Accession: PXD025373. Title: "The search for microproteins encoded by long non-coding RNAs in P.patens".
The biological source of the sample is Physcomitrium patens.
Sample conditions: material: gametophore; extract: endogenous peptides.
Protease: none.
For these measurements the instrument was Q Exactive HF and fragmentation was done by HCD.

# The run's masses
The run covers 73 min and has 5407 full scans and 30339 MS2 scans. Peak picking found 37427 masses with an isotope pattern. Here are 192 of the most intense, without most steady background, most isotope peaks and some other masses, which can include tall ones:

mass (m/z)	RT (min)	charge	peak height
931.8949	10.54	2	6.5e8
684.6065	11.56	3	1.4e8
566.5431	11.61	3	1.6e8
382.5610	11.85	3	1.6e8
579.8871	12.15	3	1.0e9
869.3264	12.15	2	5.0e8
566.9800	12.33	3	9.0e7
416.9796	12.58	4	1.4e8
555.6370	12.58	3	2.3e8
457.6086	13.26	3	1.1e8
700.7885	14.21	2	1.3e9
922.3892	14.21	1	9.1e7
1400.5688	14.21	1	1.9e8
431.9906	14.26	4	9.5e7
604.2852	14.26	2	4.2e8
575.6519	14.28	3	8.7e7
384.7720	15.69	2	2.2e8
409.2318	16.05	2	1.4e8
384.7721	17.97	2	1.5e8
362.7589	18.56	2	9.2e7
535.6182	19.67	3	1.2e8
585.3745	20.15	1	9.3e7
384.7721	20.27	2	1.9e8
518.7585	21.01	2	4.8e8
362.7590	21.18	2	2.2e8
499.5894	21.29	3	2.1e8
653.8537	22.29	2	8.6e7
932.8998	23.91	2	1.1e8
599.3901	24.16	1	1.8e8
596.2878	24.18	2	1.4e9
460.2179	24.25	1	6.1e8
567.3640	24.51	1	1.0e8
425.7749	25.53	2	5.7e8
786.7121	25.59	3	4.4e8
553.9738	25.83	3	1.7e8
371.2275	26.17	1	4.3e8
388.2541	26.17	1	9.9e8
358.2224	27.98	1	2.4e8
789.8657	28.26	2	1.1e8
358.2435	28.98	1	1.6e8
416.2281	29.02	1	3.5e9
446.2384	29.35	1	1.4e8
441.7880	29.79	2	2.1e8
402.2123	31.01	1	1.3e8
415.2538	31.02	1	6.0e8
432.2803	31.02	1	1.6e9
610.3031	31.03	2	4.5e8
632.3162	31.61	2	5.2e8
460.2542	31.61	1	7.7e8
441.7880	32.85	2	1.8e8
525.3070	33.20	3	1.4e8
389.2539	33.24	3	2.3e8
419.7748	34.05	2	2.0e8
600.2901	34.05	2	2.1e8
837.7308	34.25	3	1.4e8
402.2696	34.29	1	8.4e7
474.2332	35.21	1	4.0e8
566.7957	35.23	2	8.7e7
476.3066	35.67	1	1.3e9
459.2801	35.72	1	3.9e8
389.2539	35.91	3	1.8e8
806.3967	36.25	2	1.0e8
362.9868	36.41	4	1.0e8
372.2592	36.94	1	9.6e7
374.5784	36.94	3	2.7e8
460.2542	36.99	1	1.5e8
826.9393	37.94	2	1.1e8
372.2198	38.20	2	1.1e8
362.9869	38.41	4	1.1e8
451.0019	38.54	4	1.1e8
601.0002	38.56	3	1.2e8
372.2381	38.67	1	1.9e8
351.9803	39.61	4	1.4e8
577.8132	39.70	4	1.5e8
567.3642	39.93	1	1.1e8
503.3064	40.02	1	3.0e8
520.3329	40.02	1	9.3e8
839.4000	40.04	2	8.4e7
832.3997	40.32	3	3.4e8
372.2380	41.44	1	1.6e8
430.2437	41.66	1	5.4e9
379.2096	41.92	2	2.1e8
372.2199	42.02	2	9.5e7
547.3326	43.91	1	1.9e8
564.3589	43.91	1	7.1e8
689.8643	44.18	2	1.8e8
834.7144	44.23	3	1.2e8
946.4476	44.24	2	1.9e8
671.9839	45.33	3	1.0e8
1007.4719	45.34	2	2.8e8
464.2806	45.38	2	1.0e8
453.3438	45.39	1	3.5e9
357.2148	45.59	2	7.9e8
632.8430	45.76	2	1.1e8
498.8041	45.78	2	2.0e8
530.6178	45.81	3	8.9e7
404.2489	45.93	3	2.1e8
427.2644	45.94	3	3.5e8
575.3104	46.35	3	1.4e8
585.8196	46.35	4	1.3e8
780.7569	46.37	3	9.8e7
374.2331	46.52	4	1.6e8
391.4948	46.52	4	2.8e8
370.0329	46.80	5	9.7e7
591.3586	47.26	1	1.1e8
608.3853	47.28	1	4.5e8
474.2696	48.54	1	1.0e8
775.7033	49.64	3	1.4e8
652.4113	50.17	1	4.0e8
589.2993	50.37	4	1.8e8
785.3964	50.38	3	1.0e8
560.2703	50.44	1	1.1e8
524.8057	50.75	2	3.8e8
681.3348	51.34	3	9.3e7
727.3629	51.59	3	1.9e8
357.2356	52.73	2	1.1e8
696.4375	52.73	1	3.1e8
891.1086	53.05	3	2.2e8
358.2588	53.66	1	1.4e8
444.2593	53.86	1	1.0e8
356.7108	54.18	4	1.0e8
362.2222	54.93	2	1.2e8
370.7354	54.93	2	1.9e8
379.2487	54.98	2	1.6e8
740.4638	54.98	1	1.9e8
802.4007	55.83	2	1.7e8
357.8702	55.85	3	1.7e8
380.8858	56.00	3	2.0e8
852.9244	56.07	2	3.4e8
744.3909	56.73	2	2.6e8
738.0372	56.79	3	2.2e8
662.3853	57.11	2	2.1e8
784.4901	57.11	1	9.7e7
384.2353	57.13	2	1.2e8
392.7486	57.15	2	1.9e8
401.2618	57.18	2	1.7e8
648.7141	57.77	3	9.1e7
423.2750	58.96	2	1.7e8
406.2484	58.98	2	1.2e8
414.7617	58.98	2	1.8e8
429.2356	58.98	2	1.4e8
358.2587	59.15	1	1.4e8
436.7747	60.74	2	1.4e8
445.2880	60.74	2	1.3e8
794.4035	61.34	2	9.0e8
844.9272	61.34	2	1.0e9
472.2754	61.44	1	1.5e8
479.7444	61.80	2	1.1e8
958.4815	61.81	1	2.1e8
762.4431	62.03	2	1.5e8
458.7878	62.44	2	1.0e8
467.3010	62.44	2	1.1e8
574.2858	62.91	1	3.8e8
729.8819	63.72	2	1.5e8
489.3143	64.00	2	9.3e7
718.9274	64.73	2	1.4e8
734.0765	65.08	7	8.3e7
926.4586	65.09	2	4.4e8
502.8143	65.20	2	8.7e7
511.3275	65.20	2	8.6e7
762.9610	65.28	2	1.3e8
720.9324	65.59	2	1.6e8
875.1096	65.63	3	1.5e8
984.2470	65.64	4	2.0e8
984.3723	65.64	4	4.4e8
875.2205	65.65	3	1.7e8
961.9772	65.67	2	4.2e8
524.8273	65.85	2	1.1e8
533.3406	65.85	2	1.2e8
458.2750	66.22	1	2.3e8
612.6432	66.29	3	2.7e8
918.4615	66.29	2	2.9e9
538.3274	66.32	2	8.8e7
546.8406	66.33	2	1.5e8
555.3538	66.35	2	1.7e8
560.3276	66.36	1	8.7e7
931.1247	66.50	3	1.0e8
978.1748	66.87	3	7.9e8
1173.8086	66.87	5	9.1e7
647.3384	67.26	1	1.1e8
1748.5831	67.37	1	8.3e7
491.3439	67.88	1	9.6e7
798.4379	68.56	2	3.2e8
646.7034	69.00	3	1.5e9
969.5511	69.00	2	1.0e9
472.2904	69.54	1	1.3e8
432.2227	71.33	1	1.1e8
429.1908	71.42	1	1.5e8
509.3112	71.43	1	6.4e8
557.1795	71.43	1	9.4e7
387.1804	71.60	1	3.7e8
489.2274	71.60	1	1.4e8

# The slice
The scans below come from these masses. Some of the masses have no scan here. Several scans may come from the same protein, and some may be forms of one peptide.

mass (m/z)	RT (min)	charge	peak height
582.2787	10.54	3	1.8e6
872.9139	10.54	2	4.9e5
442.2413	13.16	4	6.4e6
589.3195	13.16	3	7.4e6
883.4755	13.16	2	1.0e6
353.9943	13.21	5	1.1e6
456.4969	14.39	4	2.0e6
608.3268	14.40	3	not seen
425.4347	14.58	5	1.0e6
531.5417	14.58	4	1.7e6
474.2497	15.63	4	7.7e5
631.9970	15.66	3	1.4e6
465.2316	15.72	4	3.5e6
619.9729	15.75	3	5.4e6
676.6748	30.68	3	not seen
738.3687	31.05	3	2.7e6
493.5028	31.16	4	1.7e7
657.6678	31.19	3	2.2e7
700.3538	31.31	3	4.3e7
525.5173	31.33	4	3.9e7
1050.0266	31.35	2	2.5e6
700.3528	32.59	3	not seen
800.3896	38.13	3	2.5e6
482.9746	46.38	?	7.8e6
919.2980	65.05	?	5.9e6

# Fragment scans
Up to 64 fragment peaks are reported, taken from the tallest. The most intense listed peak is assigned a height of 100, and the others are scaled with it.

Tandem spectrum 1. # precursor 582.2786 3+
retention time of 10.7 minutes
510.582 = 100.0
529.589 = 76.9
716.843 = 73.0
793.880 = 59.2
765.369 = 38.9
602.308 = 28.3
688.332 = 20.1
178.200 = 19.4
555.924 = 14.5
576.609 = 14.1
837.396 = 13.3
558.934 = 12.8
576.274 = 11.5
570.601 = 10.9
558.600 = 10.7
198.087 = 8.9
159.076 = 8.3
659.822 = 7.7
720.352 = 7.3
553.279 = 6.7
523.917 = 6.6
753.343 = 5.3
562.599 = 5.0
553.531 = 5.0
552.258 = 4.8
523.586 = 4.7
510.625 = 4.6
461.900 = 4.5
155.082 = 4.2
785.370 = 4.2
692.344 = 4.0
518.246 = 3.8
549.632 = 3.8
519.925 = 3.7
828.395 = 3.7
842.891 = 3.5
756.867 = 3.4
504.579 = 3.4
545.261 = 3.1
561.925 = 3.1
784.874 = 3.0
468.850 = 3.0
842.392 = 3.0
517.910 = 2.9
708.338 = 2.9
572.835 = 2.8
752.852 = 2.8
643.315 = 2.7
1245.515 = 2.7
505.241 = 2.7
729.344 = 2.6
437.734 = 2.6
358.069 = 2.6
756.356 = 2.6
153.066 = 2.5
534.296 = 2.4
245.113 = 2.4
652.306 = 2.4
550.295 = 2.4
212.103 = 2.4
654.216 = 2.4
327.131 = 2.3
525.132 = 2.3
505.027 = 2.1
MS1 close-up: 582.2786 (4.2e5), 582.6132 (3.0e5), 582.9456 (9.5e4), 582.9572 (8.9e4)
Best hit: ASGPGGDGAERTARKADE
How sure: 90%
Source protein: Uncharacterized protein (LOC112281944, A9RJU4)
Explained peaks: 602.308 [y11 2+], 659.822 [y12 2+], 688.332 [y13 2+], 716.843 [y14 2+], 765.369 [y15 2+], 510.582 [y15 3+], 793.880 [y16 2+], 529.589 [y16 3+], 837.396 [y17 2+], 558.600 [y17 3+], 159.076 [b2], 784.874 [y16-H2O 2+], 785.370 [y16-NH3 2+], 828.395 [y17-H2O 2+], 198.087 [b3-H2O], 576.274 [prec-H2O 3+], 576.609 [prec-NH3 3+], 155.082 [GP internal], 212.103 [GPG internal], 327.131 [PGGD internal], 558.934 [y17 3+ iso1]

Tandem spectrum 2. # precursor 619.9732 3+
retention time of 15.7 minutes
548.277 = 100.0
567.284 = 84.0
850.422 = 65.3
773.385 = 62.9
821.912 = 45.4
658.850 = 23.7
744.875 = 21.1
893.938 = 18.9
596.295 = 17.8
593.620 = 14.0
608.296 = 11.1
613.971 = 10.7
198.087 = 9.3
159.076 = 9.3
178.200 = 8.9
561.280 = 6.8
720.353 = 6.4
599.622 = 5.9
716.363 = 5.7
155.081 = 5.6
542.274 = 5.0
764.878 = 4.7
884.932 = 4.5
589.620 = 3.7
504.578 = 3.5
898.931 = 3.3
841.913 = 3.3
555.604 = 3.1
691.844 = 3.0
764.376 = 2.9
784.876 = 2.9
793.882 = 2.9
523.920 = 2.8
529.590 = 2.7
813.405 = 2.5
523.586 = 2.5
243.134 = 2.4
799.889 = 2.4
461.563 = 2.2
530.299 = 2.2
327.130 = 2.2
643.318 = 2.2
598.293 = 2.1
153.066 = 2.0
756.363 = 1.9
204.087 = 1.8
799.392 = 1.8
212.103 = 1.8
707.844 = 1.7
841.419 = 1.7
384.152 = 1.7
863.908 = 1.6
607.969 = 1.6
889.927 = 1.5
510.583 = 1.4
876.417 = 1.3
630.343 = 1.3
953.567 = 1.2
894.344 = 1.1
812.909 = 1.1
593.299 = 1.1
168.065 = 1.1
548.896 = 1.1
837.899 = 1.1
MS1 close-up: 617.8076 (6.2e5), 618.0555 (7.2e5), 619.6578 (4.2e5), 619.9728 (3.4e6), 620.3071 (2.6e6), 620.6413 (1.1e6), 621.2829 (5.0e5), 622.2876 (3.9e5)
Relative to scan 1, the neutral mass is about 113.08 Da heavier. Shared peaks include that scan's b2. Moved by the same mass, divided by the ion's charge: that scan's y11 2+ to 658.850 (y12 2+ here), y12 2+ to 716.363 (y13 2+ here), y13 2+ to 744.875 (y14 2+ here), y14 2+ to 773.385 (y15 2+ here), y15 2+ to 821.912 (y16 2+ here).
Best hit: ASGPGGDGAERTARKADEL
How sure: 99%
Source protein: Uncharacterized protein (LOC112281944, A9RJU4)
Explained peaks: 530.299 [y9 2+], 630.343 [y11 2+], 658.850 [y12 2+], 716.363 [y13 2+], 744.875 [y14 2+], 773.385 [y15 2+], 821.912 [y16 2+], 548.277 [y16 3+], 850.422 [y17 2+], 567.284 [y17 3+], 893.938 [y18 2+], 596.295 [y18 3+], 159.076 [b2], 799.392 [b17 2+], 863.908 [b18 2+], 243.134 [y2-H2O], 707.844 [y13-NH3 2+], 764.376 [y15-H2O 2+], 764.878 [y15-NH3 2+], 812.909 [y16-H2O 2+], 813.405 [y16-NH3 2+], 841.419 [y17-H2O 2+], 841.913 [y17-NH3 2+], 884.932 [y18-H2O 2+], 198.087 [b3-H2O], 613.971 [prec-H2O 3+], 155.081 [GP internal], 212.103 [GPG internal], 327.130 [PGGD internal], 384.152 [PGGDG internal], 799.889 [b17 2+ iso1]

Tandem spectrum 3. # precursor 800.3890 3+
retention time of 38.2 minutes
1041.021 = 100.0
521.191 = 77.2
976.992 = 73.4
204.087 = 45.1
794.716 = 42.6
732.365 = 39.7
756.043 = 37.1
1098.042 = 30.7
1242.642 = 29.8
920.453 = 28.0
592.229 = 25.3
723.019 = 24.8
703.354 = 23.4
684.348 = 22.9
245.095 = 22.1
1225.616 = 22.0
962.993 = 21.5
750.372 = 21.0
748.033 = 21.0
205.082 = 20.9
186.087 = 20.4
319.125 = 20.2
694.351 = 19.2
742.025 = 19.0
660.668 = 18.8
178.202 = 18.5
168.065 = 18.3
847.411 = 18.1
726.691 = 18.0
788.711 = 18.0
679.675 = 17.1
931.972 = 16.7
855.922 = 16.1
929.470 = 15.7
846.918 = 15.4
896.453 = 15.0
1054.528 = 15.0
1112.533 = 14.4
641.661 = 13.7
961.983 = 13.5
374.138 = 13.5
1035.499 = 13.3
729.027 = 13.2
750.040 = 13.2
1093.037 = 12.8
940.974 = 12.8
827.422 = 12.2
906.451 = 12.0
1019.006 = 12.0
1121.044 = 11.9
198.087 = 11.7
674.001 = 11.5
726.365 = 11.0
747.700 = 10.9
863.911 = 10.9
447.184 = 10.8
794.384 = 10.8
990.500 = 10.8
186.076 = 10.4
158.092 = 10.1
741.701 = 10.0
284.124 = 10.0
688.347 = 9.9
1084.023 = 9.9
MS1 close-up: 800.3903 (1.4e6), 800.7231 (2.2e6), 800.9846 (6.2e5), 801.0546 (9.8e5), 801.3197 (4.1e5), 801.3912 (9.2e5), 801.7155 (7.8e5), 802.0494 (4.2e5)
Against scan 2, the neutral mass is about 541.25 Da heavier. Recurring here: scan 2's b18 2+. Moved by the same mass, divided by the ion's charge: that scan's y12 2+ to 929.470 (y17 2+ here), y17 2+ to 1121.044 (y22 2+ here), y17 3+ to 747.700 (y22 3+ here).
Best hit: ASGPGGDGAERTARKADELLQNAD
How sure: 90%
Source protein: Uncharacterized protein (LOC112281944, A9RJU4)
Explained peaks: 205.082 [y2], 319.125 [y3], 447.184 [y4], 929.470 [y17 2+], 1121.044 [y22 2+], 747.700 [y22 3+], 863.911 [b18 2+], 920.453 [b19 2+], 976.992 [b20 2+], 1041.021 [b21 2+], 1098.042 [b22 2+], 1035.499 [y20-NH3 2+], 1084.023 [y21-NH3 2+], 1112.533 [y22-NH3 2+], 198.087 [b3-H2O], 794.384 [prec-H2O 3+], 794.716 [prec-NH3 3+], 748.033 [y22 3+ iso1]

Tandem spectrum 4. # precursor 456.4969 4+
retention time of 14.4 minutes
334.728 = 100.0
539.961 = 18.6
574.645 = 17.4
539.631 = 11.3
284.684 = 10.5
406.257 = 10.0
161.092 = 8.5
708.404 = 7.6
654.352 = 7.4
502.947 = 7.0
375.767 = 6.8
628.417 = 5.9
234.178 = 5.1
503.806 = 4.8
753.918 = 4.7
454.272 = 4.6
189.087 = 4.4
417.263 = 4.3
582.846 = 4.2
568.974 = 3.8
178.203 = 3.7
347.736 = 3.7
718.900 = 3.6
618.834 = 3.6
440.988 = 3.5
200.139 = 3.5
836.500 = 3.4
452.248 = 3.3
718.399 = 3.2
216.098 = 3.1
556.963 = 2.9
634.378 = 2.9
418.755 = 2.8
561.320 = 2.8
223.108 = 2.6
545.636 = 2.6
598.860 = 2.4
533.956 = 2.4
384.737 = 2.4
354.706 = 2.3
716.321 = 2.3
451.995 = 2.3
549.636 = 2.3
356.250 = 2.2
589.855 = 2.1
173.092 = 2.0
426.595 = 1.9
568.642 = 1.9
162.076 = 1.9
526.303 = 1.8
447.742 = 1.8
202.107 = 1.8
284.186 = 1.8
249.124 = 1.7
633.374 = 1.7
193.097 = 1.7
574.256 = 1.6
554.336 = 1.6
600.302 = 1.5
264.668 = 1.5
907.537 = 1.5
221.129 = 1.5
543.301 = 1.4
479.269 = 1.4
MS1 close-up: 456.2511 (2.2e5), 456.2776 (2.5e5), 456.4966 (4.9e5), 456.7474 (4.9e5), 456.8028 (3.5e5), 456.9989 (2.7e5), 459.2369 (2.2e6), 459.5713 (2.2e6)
Best hit: TSQAKADDVAKGAKKTFG
How sure: 99%
Source protein: Uncharacterized protein (LOC112281944, A9RJU4)
Explained peaks: 223.108 [y2], 452.248 [y4], 708.404 [y7], 354.706 [y7 2+], 836.500 [y8], 418.755 [y8 2+], 907.537 [y9], 454.272 [y9 2+], 503.806 [y10 2+], 561.320 [y11 2+], 618.834 [y12 2+], 654.352 [y13 2+], 718.399 [y14 2+], 479.269 [y14 3+], 753.918 [y15 2+], 502.947 [y15 3+], 545.636 [y16 3+], 574.645 [y17 3+], 189.087 [b2], 633.374 [y6-H2O], 161.092 [a2], 451.995 [prec-H2O 4+], 718.900 [y14 2+ iso1]

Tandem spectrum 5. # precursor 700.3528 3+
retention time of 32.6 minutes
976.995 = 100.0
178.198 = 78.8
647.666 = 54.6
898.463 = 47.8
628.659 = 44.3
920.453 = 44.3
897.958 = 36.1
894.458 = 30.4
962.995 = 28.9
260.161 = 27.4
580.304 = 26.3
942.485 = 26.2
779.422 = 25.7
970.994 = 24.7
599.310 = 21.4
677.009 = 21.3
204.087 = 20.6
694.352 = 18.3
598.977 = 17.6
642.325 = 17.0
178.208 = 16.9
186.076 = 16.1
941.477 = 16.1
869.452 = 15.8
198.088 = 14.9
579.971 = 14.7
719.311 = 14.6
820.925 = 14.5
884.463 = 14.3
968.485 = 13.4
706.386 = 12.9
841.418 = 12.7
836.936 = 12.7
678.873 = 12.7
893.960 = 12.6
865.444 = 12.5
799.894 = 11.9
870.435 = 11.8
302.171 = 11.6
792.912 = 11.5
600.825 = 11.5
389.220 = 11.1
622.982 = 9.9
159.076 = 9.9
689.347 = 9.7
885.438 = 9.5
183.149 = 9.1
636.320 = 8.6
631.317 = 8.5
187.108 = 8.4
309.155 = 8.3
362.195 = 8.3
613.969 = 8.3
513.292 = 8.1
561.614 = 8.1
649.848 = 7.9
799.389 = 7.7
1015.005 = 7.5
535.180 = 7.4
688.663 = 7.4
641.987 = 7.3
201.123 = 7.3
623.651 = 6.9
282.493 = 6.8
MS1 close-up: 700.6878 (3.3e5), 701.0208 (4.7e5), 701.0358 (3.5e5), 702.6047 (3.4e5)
Relative to scan 2, the neutral mass is about 241.14 Da heavier. The peaks in common include that scan's b2 and b17 2+. Moved by the same mass, divided by the ion's charge: scan 2's y12 2+ to 779.422 (y14 2+ here), y13 2+ to 836.936 (y15 2+ here), y14 2+ to 865.444 (y16 2+ here), y15 2+ to 893.960 (y17 2+ here), y16 2+ to 942.485 (y18 2+ here).
Best hit: ASGPGGDGAERTARKADELLQ
How sure: 90%
Source protein: Uncharacterized protein (LOC112281944, A9RJU4)
Explained peaks: 260.161 [y2], 779.422 [y14 2+], 836.936 [y15 2+], 865.444 [y16 2+], 893.960 [y17 2+], 942.485 [y18 2+], 628.659 [y18 3+], 970.994 [y19 2+], 647.666 [y19 3+], 159.076 [b2], 799.389 [b17 2+], 920.453 [b19 2+], 976.995 [b20 2+], 599.310 [y5-H2O], 513.292 [y9-H2O 2+], 706.386 [y12-H2O 2+], 885.438 [y17-NH3 2+], 198.088 [b3-H2O], 968.485 [b20-NH3 2+], 694.352 [prec-H2O 3+], 799.894 [b17 2+ iso1]

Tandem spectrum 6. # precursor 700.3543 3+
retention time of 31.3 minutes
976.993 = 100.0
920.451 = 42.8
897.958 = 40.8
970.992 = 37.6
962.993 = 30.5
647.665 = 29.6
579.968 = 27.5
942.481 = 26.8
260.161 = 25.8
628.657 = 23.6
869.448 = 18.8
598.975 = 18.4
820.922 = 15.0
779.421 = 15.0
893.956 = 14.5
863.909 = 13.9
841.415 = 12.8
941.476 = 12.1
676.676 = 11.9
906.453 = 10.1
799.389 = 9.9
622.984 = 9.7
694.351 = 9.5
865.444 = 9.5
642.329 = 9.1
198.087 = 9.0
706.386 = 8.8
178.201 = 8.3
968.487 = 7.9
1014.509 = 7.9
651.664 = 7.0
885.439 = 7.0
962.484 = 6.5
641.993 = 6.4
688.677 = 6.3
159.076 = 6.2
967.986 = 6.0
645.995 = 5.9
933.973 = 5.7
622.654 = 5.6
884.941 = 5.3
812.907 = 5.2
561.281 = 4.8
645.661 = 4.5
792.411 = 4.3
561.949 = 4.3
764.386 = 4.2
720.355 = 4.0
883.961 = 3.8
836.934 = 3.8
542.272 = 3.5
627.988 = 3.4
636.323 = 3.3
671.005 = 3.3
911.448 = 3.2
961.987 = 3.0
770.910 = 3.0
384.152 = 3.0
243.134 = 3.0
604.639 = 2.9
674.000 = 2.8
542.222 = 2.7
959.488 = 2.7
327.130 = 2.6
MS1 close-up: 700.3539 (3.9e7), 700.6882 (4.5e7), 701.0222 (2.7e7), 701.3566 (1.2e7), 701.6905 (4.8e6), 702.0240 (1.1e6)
The same precursor as scan 5. Recurring here: scan 5's y14 2+, y15 2+, y16 2+, y17 2+, y18 2+, y18 3+, y19 2+ and y19 3+.
Best hit: ASGPGGDGAERTARKADELLQ
How sure: 99%
Source protein: Uncharacterized protein (LOC112281944, A9RJU4)
Explained peaks: 260.161 [y2], 779.421 [y14 2+], 836.934 [y15 2+], 865.444 [y16 2+], 893.956 [y17 2+], 942.481 [y18 2+], 628.657 [y18 3+], 970.992 [y19 2+], 647.665 [y19 3+], 1014.509 [y20 2+], 676.676 [y20 3+], 159.076 [b2], 542.222 [b7], 799.389 [b17 2+], 863.909 [b18 2+], 920.451 [b19 2+], 976.993 [b20 2+], 243.134 [y2-NH3], 706.386 [y12-H2O 2+], 770.910 [y14-NH3 2+], 885.439 [y17-NH3 2+], 933.973 [y18-NH3 2+], 961.987 [y19-H2O 2+], 962.484 [y19-NH3 2+], 198.087 [b3-H2O], 911.448 [b19-H2O 2+], 967.986 [b20-H2O 2+], 968.487 [b20-NH3 2+], 694.351 [prec-H2O 3+], 327.130 [PGGD internal], 384.152 [PGGDG internal]

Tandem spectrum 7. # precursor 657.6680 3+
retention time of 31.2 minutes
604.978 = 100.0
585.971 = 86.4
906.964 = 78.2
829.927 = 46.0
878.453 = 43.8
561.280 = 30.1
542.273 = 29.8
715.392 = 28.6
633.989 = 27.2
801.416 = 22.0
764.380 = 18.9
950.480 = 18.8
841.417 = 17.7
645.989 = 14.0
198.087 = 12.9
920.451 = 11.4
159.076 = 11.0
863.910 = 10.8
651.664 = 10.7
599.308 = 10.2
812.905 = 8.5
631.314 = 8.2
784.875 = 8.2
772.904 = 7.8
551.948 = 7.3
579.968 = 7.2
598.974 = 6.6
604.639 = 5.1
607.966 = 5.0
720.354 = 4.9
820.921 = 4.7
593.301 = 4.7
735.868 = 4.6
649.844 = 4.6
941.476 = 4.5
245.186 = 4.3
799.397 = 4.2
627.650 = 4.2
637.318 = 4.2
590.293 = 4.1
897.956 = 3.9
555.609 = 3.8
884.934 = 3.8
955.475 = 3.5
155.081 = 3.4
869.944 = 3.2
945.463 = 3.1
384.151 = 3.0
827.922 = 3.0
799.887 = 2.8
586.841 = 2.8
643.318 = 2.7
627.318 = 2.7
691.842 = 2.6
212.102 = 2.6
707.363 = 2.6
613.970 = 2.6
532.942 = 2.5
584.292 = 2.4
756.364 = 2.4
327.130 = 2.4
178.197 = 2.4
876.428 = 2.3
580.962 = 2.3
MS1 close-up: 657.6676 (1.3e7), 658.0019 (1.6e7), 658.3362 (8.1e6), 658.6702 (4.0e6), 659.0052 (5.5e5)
Relative to scan 2, this peptide measures about 113.08 Da heavier. The peaks in common include that scan's b2 and b18 2+. Shifted by that mass, divided by the ion's charge: that scan's y9 2+ to 586.841 (y10 2+ here), y12 2+ to 715.392 (y13 2+ here), y13 2+ to 772.904 (y14 2+ here), y14 2+ to 801.416 (y15 2+ here), y15 2+ to 829.927 (y16 2+ here).
Best hit: ASGPGGDGAERTARKADELL
How sure: 99%
Source protein: Uncharacterized protein (LOC112281944, A9RJU4)
Explained peaks: 245.186 [y2], 586.841 [y10 2+], 715.392 [y13 2+], 772.904 [y14 2+], 801.416 [y15 2+], 829.927 [y16 2+], 878.453 [y17 2+], 585.971 [y17 3+], 906.964 [y18 2+], 604.978 [y18 3+], 950.480 [y19 2+], 633.989 [y19 3+], 159.076 [b2], 863.910 [b18 2+], 920.451 [b19 2+], 820.921 [y16-H2O 2+], 869.944 [y17-NH3 2+], 897.956 [y18-H2O 2+], 941.476 [y19-H2O 2+], 198.087 [b3-H2O], 651.664 [prec-H2O 3+], 155.081 [GP internal], 212.102 [GPG internal], 327.130 [PGGD internal], 384.151 [PGGDG internal]

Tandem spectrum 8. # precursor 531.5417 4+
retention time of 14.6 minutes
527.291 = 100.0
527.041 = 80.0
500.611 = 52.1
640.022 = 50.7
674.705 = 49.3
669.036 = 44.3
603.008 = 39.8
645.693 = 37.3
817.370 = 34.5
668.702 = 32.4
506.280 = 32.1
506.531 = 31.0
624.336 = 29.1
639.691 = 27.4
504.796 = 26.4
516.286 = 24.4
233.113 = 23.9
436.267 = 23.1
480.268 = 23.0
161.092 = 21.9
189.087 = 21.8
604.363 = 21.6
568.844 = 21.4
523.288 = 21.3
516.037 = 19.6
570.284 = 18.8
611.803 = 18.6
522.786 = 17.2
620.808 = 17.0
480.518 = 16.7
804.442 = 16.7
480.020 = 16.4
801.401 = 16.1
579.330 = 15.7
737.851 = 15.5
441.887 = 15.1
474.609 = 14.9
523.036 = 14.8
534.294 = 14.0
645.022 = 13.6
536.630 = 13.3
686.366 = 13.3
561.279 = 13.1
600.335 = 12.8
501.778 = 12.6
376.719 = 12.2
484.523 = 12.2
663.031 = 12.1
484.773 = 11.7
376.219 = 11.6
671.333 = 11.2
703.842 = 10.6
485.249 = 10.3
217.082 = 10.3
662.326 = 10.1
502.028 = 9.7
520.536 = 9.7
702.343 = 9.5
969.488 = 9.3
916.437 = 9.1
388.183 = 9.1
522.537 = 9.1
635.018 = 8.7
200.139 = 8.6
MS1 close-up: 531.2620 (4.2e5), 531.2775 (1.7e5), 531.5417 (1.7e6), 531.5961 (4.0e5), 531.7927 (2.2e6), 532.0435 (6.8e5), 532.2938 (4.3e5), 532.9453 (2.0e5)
Relative to scan 4, the neutral mass is about 300.18 Da heavier. Shared peaks include that scan's b2. Shifted by that mass, divided by the ion's charge: that scan's y2 to 523.288 (y5 here), y7 2+ to 504.796 (y10 2+ here), y8 2+ to 568.844 (y11 2+ here), y9 2+ to 604.363 (y12 2+ here), y13 2+ to 804.442 (y16 2+ here).
Best hit: TSQAKADDVAKGAKKTFGKAT
How sure: 99%
Source protein: Uncharacterized protein (LOC112281944, A9RJU4)
Explained peaks: 376.219 [y4], 523.288 [y5], 624.336 [y6], 376.719 [y7 2+], 504.796 [y10 2+], 568.844 [y11 2+], 604.363 [y12 2+], 436.267 [y13 3+], 474.609 [y14 3+], 804.442 [y16 2+], 536.630 [y16 3+], 579.330 [y17 3+], 603.008 [y18 3+], 645.693 [y19 3+], 484.523 [y19 4+], 674.705 [y20 3+], 506.280 [y20 4+], 189.087 [b2], 388.183 [b4], 702.343 [b7], 817.370 [b8], 916.437 [b9], 686.366 [b14 2+], 500.611 [b15 3+], 534.294 [b16 3+], 645.022 [b19 3+], 668.702 [b20 3+], 570.284 [b6-NH3], 161.092 [a2], 527.041 [prec-H2O 4+], 527.291 [prec-NH3 4+], 200.139 [AK internal], 484.773 [y19 4+ iso1], 506.531 [y20 4+ iso1], 669.036 [b20 3+ iso1]

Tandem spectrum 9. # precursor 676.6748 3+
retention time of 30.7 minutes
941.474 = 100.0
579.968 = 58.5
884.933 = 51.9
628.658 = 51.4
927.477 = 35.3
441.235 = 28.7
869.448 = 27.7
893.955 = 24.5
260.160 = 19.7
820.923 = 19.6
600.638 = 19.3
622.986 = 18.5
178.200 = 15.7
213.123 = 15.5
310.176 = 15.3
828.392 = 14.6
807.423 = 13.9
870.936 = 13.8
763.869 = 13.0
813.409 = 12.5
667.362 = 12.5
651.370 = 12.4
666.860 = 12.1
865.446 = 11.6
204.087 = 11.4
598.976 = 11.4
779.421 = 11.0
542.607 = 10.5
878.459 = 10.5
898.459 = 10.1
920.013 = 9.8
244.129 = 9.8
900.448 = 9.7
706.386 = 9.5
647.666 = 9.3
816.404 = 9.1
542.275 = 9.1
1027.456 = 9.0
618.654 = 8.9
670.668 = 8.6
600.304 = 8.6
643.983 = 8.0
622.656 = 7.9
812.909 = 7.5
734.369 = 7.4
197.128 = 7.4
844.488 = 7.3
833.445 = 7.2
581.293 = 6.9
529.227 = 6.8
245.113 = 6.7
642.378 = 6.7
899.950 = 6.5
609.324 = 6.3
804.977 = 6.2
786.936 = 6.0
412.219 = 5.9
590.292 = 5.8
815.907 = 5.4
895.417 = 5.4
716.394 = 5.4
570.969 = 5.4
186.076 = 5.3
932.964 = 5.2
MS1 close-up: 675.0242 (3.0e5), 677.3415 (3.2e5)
Against scan 5, the neutral mass is about 71.03 Da lighter. Recurring here: that scan's y2, y14 2+, y16 2+, y17 2+, y18 3+ and y19 3+. Shifted by that mass, divided by the ion's charge: scan 5's b17 2+ to 763.869 (b16 2+ here), b19 2+ to 884.933 (b18 2+ here), b20 2+ to 941.474 (b19 2+ here).
Best hit: SGPGGDGAERTARKADELLQ
How sure: 90%
Source protein: Uncharacterized protein (LOC112281944, A9RJU4)
Explained peaks: 260.160 [y2], 779.421 [y14 2+], 865.446 [y16 2+], 893.955 [y17 2+], 628.658 [y18 3+], 647.666 [y19 3+], 763.869 [b16 2+], 828.392 [b17 2+], 884.933 [b18 2+], 941.474 [b19 2+], 706.386 [y12-H2O 2+], 932.964 [b19-NH3 2+], 670.668 [prec-H2O 3+]

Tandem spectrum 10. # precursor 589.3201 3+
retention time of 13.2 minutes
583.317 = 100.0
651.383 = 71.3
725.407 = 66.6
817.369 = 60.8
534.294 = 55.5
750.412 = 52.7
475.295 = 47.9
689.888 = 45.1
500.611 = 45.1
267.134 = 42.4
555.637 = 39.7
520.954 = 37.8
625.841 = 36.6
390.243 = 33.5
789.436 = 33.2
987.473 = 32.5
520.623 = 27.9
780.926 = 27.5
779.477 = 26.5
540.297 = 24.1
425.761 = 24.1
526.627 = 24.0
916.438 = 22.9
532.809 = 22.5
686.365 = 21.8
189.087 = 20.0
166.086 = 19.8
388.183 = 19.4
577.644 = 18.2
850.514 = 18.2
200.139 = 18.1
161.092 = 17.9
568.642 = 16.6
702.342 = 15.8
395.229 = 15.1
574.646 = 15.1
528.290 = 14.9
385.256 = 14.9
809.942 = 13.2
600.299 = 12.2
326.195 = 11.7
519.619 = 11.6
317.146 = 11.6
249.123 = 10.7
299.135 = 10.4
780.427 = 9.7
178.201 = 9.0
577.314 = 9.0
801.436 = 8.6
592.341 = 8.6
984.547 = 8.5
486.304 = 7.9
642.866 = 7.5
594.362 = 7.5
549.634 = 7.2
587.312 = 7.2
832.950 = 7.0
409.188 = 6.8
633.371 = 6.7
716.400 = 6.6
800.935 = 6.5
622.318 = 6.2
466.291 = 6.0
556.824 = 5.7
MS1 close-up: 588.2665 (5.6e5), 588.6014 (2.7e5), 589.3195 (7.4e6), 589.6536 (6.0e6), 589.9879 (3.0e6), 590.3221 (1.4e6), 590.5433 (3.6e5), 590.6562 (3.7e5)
Against scan 4, this peptide measures about 57.02 Da lighter. The peaks in common include that scan's b2. Shifted by that mass, divided by the ion's charge: scan 4's y2 to 166.086 (y1 here), y4 to 395.229 (y3 here), y7 to 651.383 (y6 here), y7 2+ to 326.195 (y6 2+ here), y8 to 779.477 (y7 here).
Best hit: TSQAKADDVAKGAKKTF
How sure: 99%
Source protein: Uncharacterized protein (LOC112281944, A9RJU4)
Explained peaks: 166.086 [y1], 267.134 [y2], 395.229 [y3], 594.362 [y5], 651.383 [y6], 326.195 [y6 2+], 779.477 [y7], 390.243 [y7 2+], 850.514 [y8], 425.761 [y8 2+], 475.295 [y9 2+], 532.809 [y10 2+], 625.841 [y12 2+], 689.888 [y13 2+], 725.407 [y14 2+], 789.436 [y15 2+], 526.627 [y15 3+], 832.950 [y16 2+], 555.637 [y16 3+], 189.087 [b2], 317.146 [b3], 388.183 [b4], 587.312 [b6], 702.342 [b7], 817.369 [b8], 409.188 [b8 2+], 916.438 [b9], 987.473 [b10], 622.318 [b13 2+], 686.365 [b14 2+], 750.412 [b15 2+], 800.935 [b16 2+], 249.123 [y2-H2O], 633.371 [y6-H2O], 466.291 [y9-H2O 2+], 716.400 [y14-H2O 2+], 780.427 [y15-H2O 2+], 780.926 [y15-NH3 2+], 299.135 [b3-H2O], 161.092 [a2], 583.317 [prec-H2O 3+], 200.139 [AK internal], 385.256 [KGAK internal], 801.436 [b16 2+ iso1]

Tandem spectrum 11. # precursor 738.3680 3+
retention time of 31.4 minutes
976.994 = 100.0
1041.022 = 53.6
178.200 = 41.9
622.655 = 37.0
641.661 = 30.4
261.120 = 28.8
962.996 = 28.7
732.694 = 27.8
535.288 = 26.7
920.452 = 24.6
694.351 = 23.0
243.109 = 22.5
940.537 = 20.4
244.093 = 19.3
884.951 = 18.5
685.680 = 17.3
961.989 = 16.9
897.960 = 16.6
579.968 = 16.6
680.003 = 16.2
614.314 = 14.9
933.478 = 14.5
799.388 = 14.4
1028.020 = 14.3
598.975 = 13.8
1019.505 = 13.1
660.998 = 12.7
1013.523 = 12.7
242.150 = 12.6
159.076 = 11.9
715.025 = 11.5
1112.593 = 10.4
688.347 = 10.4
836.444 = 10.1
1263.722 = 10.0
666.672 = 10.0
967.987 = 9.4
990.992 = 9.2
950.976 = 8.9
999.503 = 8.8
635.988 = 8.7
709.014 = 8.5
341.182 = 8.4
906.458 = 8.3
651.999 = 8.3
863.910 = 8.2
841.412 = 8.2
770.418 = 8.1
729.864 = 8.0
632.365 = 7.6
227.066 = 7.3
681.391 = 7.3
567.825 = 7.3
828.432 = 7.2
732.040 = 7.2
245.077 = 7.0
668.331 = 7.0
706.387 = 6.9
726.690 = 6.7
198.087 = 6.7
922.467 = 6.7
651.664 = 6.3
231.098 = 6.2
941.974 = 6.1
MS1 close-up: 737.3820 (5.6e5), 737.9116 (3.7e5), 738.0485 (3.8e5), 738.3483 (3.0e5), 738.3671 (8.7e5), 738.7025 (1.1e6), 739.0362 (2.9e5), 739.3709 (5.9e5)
Against scan 6, this peptide measures about 114.04 Da heavier. Shared peaks include scan 6's b2, b17 2+, b18 2+, b19 2+ and b20 2+. Moved by the same mass, divided by the ion's charge: scan 6's y14 2+ to 836.444 (y15 2+ here), y16 2+ to 922.467 (y17 2+ here), y17 2+ to 950.976 (y18 2+ here), y18 2+ to 999.503 (y19 2+ here), y18 3+ to 666.672 (y19 3+ here).
Best hit: ASGPGGDGAERTARKADELLQN
How sure: 90%
Source protein: Uncharacterized protein (LOC112281944, A9RJU4)
Explained peaks: 261.120 [y2], 836.444 [y15 2+], 922.467 [y17 2+], 950.976 [y18 2+], 999.503 [y19 2+], 666.672 [y19 3+], 1028.020 [y20 2+], 685.680 [y20 3+], 159.076 [b2], 799.388 [b17 2+], 863.910 [b18 2+], 920.452 [b19 2+], 976.994 [b20 2+], 1041.022 [b21 2+], 243.109 [y2-H2O], 244.093 [y2-NH3], 535.288 [y9-NH3 2+], 884.951 [y16-H2O 2+], 941.974 [y18-H2O 2+], 990.992 [y19-NH3 2+], 1019.505 [y20-NH3 2+], 198.087 [b3-H2O], 967.987 [b20-H2O 2+], 732.694 [prec-NH3 3+], 227.066 [DE-H2O internal], 242.150 [LQ internal], 245.077 [DE internal]

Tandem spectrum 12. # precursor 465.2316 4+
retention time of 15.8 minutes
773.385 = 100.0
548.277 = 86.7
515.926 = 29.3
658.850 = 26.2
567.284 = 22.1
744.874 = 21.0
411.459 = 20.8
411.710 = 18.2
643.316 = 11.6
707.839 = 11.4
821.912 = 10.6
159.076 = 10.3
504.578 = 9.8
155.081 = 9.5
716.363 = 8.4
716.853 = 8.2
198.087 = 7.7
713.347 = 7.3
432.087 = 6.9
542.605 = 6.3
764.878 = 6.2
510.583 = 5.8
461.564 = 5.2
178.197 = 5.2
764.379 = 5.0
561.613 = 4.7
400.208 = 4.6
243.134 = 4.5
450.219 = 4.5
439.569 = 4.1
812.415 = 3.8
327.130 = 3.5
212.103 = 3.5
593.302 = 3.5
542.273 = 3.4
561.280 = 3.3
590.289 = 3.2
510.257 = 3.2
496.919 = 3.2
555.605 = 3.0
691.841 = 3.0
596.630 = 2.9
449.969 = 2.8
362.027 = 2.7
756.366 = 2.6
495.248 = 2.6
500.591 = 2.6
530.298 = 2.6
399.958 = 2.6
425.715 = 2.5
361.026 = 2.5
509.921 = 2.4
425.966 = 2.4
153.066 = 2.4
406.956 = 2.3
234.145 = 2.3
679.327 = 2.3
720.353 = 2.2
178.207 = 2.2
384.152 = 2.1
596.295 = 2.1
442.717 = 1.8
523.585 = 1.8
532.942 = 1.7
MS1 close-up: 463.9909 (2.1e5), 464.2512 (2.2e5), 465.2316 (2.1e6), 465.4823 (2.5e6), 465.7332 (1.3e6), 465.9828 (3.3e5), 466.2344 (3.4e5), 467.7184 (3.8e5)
The same neutral mass as scan 2, at another charge and at about the same time. The peaks in common include scan 2's y12 2+, y13 2+, y14 2+, y15 2+, y16 2+, y16 3+, y17 3+ and y18 3+.
Best hit: ASGPGGDGAERTARKADEL
How sure: 90%
Source protein: Uncharacterized protein (LOC112281944, A9RJU4)
Explained peaks: 530.298 [y9 2+], 658.850 [y12 2+], 439.569 [y12 3+], 716.363 [y13 2+], 744.874 [y14 2+], 496.919 [y14 3+], 773.385 [y15 2+], 515.926 [y15 3+], 821.912 [y16 2+], 548.277 [y16 3+], 411.459 [y16 4+], 567.284 [y17 3+], 425.715 [y17 4+], 596.295 [y18 3+], 159.076 [b2], 243.134 [y2-H2O], 764.379 [y15-H2O 2+], 764.878 [y15-NH3 2+], 198.087 [b3-H2O], 155.081 [GP internal], 212.103 [GPG internal], 327.130 [PGGD internal], 384.152 [PGGDG internal], 411.710 [y16 4+ iso1], 425.966 [y17 4+ iso1], 596.630 [y18 3+ iso1]

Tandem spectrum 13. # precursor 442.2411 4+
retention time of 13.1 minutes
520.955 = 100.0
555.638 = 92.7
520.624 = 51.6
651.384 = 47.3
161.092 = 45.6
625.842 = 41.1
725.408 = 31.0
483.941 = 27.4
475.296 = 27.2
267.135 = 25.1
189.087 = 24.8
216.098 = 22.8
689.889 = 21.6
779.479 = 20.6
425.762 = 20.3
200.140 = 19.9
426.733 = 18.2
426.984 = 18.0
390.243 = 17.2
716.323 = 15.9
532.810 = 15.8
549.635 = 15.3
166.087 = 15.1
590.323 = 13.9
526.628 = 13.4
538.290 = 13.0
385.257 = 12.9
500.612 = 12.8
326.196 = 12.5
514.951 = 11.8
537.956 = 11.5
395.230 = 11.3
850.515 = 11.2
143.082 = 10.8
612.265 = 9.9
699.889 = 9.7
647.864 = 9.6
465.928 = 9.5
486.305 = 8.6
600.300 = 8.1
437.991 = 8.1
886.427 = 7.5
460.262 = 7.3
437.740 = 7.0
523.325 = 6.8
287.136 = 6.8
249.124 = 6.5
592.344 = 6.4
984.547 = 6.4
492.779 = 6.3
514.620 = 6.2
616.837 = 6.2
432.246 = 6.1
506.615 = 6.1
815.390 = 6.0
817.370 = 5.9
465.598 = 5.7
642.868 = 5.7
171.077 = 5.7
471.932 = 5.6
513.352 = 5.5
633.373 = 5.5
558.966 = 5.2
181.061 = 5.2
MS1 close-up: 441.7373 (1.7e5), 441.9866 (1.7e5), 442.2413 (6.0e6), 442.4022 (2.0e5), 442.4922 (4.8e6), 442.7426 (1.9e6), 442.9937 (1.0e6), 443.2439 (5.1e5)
Same neutral mass as scan 10, at another charge and at about the same time. Shared peaks include scan 10's y8 2+, y9 2+, y10 2+, y12 2+, y13 2+, y14 2+, y15 3+ and y16 3+.
Best hit: TSQAKADDVAKGAKKTF
How sure: 99%
Source protein: Uncharacterized protein (LOC112281944, A9RJU4)
Explained peaks: 166.087 [y1], 267.135 [y2], 395.230 [y3], 523.325 [y4], 651.384 [y6], 326.196 [y6 2+], 779.479 [y7], 390.243 [y7 2+], 850.515 [y8], 425.762 [y8 2+], 475.296 [y9 2+], 532.810 [y10 2+], 590.323 [y11 2+], 625.842 [y12 2+], 689.889 [y13 2+], 460.262 [y13 3+], 725.408 [y14 2+], 483.941 [y14 3+], 526.628 [y15 3+], 555.638 [y16 3+], 189.087 [b2], 817.370 [b8], 500.612 [b15 3+], 249.124 [y2-H2O], 633.373 [y6-H2O], 616.837 [y12-H2O 2+], 171.077 [b2-H2O], 161.092 [a2], 437.740 [prec-H2O 4+], 437.991 [prec-NH3 4+], 200.140 [AK internal], 216.098 [SQ internal], 287.136 [SQA internal], 385.257 [KGAK internal]

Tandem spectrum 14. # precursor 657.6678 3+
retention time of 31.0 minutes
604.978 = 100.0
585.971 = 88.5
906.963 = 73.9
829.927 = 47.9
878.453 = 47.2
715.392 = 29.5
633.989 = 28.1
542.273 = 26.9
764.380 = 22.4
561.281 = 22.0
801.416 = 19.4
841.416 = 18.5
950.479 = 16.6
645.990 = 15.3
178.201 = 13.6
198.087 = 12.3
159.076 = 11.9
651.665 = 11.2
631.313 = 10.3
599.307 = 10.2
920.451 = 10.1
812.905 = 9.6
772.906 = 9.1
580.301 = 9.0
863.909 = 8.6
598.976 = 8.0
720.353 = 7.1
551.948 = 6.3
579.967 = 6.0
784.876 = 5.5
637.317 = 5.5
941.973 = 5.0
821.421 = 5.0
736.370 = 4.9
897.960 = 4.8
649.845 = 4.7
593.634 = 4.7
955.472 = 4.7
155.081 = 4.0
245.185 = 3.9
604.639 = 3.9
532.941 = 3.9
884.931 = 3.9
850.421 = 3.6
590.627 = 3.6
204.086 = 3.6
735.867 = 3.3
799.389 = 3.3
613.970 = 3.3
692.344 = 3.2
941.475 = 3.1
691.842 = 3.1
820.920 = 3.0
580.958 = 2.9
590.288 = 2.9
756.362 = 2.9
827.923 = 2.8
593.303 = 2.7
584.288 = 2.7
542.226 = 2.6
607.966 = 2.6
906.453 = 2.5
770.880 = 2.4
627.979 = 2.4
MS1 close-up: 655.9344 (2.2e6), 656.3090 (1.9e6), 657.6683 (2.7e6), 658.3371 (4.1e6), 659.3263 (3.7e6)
The same precursor as scan 7 and at about the same time. The peaks in common include scan 7's y15 2+, y16 2+, y17 2+, y17 3+, y18 2+, y18 3+, y19 2+ and y19 3+.
Best hit: ASGPGGDGAERTARKADELL
How sure: 99%
Source protein: Uncharacterized protein (LOC112281944, A9RJU4)
Explained peaks: 245.185 [y2], 715.392 [y13 2+], 772.906 [y14 2+], 801.416 [y15 2+], 829.927 [y16 2+], 878.453 [y17 2+], 585.971 [y17 3+], 906.963 [y18 2+], 604.978 [y18 3+], 950.479 [y19 2+], 633.989 [y19 3+], 159.076 [b2], 542.226 [b7], 799.389 [b17 2+], 863.909 [b18 2+], 920.451 [b19 2+], 820.920 [y16-H2O 2+], 821.421 [y16-NH3 2+], 897.960 [y18-H2O 2+], 941.475 [y19-H2O 2+], 941.973 [y19-NH3 2+], 198.087 [b3-H2O], 651.665 [prec-H2O 3+], 155.081 [GP internal]

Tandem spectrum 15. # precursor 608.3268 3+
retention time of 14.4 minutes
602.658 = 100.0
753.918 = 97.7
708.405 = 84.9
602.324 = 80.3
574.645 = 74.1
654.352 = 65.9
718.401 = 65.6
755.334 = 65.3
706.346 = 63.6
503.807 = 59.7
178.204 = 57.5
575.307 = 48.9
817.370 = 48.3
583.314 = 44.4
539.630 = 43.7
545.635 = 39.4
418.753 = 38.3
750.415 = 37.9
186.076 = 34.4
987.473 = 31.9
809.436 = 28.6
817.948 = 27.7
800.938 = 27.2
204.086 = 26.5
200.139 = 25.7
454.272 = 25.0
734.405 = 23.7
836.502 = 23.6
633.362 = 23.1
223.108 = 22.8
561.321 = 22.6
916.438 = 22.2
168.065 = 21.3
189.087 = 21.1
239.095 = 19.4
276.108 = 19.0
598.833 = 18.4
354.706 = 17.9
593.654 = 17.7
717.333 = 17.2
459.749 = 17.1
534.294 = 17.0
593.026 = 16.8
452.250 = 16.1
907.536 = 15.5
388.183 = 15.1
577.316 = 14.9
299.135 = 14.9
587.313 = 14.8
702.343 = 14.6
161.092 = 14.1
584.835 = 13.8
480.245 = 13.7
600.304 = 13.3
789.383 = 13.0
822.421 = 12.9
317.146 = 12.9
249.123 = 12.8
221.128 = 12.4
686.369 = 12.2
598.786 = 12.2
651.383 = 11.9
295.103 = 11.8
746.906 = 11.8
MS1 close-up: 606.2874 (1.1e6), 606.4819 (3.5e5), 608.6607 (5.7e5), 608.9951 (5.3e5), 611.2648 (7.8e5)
Same neutral mass as scan 4, in a different charge state and at about the same time. The peaks in common include that scan's y9 2+, y10 2+, y11 2+, y13 2+, y14 2+, y15 2+, y16 3+ and y17 3+.
Best hit: TSQAKADDVAKGAKKTFG
How sure: 99%
Source protein: Uncharacterized protein (LOC112281944, A9RJU4)
Explained peaks: 223.108 [y2], 452.250 [y4], 651.383 [y6], 708.405 [y7], 354.706 [y7 2+], 836.502 [y8], 418.753 [y8 2+], 907.536 [y9], 454.272 [y9 2+], 503.807 [y10 2+], 561.321 [y11 2+], 654.352 [y13 2+], 718.401 [y14 2+], 753.918 [y15 2+], 817.948 [y16 2+], 545.635 [y16 3+], 574.645 [y17 3+], 189.087 [b2], 317.146 [b3], 388.183 [b4], 587.313 [b6], 702.343 [b7], 817.370 [b8], 916.438 [b9], 987.473 [b10], 686.369 [b14 2+], 750.415 [b15 2+], 800.938 [b16 2+], 809.436 [y16-NH3 2+], 299.135 [b3-H2O], 161.092 [a2], 602.324 [prec-H2O 3+], 602.658 [prec-NH3 3+], 200.139 [AK internal], 221.128 [TF-CO internal], 249.123 [TF internal]

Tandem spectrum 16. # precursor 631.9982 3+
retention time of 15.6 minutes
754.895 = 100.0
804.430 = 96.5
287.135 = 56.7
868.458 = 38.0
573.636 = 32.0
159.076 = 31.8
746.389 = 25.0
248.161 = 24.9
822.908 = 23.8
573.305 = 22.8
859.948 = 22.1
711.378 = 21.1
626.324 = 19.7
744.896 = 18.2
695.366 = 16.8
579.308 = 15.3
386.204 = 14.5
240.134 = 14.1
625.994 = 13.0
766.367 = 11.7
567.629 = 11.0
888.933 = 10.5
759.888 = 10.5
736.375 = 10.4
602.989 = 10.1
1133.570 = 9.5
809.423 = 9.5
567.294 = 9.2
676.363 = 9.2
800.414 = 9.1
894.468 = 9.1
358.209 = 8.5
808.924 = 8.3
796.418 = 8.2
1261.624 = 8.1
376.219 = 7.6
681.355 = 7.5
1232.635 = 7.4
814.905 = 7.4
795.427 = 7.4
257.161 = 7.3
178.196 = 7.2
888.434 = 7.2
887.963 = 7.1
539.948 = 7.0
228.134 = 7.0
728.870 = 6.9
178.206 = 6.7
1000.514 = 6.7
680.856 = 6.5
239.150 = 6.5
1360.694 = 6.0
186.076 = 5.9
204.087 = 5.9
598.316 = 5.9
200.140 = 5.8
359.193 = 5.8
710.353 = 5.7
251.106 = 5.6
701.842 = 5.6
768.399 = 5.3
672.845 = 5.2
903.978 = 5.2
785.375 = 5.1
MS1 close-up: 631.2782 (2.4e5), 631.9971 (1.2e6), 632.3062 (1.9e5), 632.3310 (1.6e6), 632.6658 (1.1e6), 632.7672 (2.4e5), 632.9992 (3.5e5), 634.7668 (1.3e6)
Best hit: SAQVSGARDKFASNVQKT
How sure: 99%
Source protein: Uncharacterized protein (LOC112281944, A9RJU4)
Explained peaks: 248.161 [y2], 376.219 [y3], 676.363 [y6], 894.468 [y8], 711.378 [y13 2+], 754.895 [y14 2+], 804.430 [y15 2+], 868.458 [y16 2+], 579.308 [y16 3+], 903.978 [y17 2+], 602.989 [y17 3+], 159.076 [b2], 287.135 [b3], 386.204 [b4], 1000.514 [b10], 710.353 [b14 2+], 759.888 [b15 2+], 887.963 [b17 2+], 358.209 [y3-H2O], 359.193 [y3-NH3], 795.427 [y15-H2O 2+], 859.948 [y16-NH3 2+], 701.842 [b14-NH3 2+], 814.905 [b16-H2O 2+], 625.994 [prec-H2O 3+], 626.324 [prec-NH3 3+], 200.140 [QV-CO internal], 228.134 [QV internal], 257.161 [QK internal]

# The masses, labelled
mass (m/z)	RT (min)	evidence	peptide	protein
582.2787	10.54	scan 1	ASGPGGDGAERTARKADE	Uncharacterized protein (A9RJU4)
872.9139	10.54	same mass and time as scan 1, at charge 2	ASGPGGDGAERTARKADE	Uncharacterized protein (A9RJU4)
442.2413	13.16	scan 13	TSQAKADDVAKGAKKTF	Uncharacterized protein (A9RJU4)
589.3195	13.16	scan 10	TSQAKADDVAKGAKKTF	Uncharacterized protein (A9RJU4)
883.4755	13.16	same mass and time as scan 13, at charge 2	TSQAKADDVAKGAKKTF	Uncharacterized protein (A9RJU4)
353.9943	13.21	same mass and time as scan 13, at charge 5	TSQAKADDVAKGAKKTF	Uncharacterized protein (A9RJU4)
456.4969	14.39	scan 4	TSQAKADDVAKGAKKTFG	Uncharacterized protein (A9RJU4)
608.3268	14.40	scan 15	TSQAKADDVAKGAKKTFG	Uncharacterized protein (A9RJU4)
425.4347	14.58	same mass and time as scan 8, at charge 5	TSQAKADDVAKGAKKTFGKAT	Uncharacterized protein (A9RJU4)
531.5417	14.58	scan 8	TSQAKADDVAKGAKKTFGKAT	Uncharacterized protein (A9RJU4)
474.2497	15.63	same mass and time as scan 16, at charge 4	SAQVSGARDKFASNVQKT	Uncharacterized protein (A9RJU4)
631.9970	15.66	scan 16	SAQVSGARDKFASNVQKT	Uncharacterized protein (A9RJU4)
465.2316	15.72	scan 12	ASGPGGDGAERTARKADEL	Uncharacterized protein (A9RJU4)
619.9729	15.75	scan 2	ASGPGGDGAERTARKADEL	Uncharacterized protein (A9RJU4)
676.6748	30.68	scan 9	SGPGGDGAERTARKADELLQ	Uncharacterized protein (A9RJU4)
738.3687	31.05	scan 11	ASGPGGDGAERTARKADELLQN	Uncharacterized protein (A9RJU4)
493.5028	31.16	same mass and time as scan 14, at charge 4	ASGPGGDGAERTARKADELL	Uncharacterized protein (A9RJU4)
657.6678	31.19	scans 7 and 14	ASGPGGDGAERTARKADELL	Uncharacterized protein (A9RJU4)
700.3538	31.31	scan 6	ASGPGGDGAERTARKADELLQ	Uncharacterized protein (A9RJU4)
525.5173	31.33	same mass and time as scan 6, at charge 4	ASGPGGDGAERTARKADELLQ	Uncharacterized protein (A9RJU4)
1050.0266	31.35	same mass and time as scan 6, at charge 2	ASGPGGDGAERTARKADELLQ	Uncharacterized protein (A9RJU4)
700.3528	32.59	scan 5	ASGPGGDGAERTARKADELLQ	Uncharacterized protein (A9RJU4)
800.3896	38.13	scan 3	ASGPGGDGAERTARKADELLQNAD	Uncharacterized protein (A9RJU4)
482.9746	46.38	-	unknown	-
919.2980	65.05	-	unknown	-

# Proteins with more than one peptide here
- Scans 1, 2, 3, 4, 5, 6, 7, 8, 9, 10, 11, 12, 13, 14, 15 and 16: 11 peptides of Uncharacterized protein (LOC112281944, A9RJU4). These scans cover residues 86-109, 155-172 and 193-213 of its 279 residues.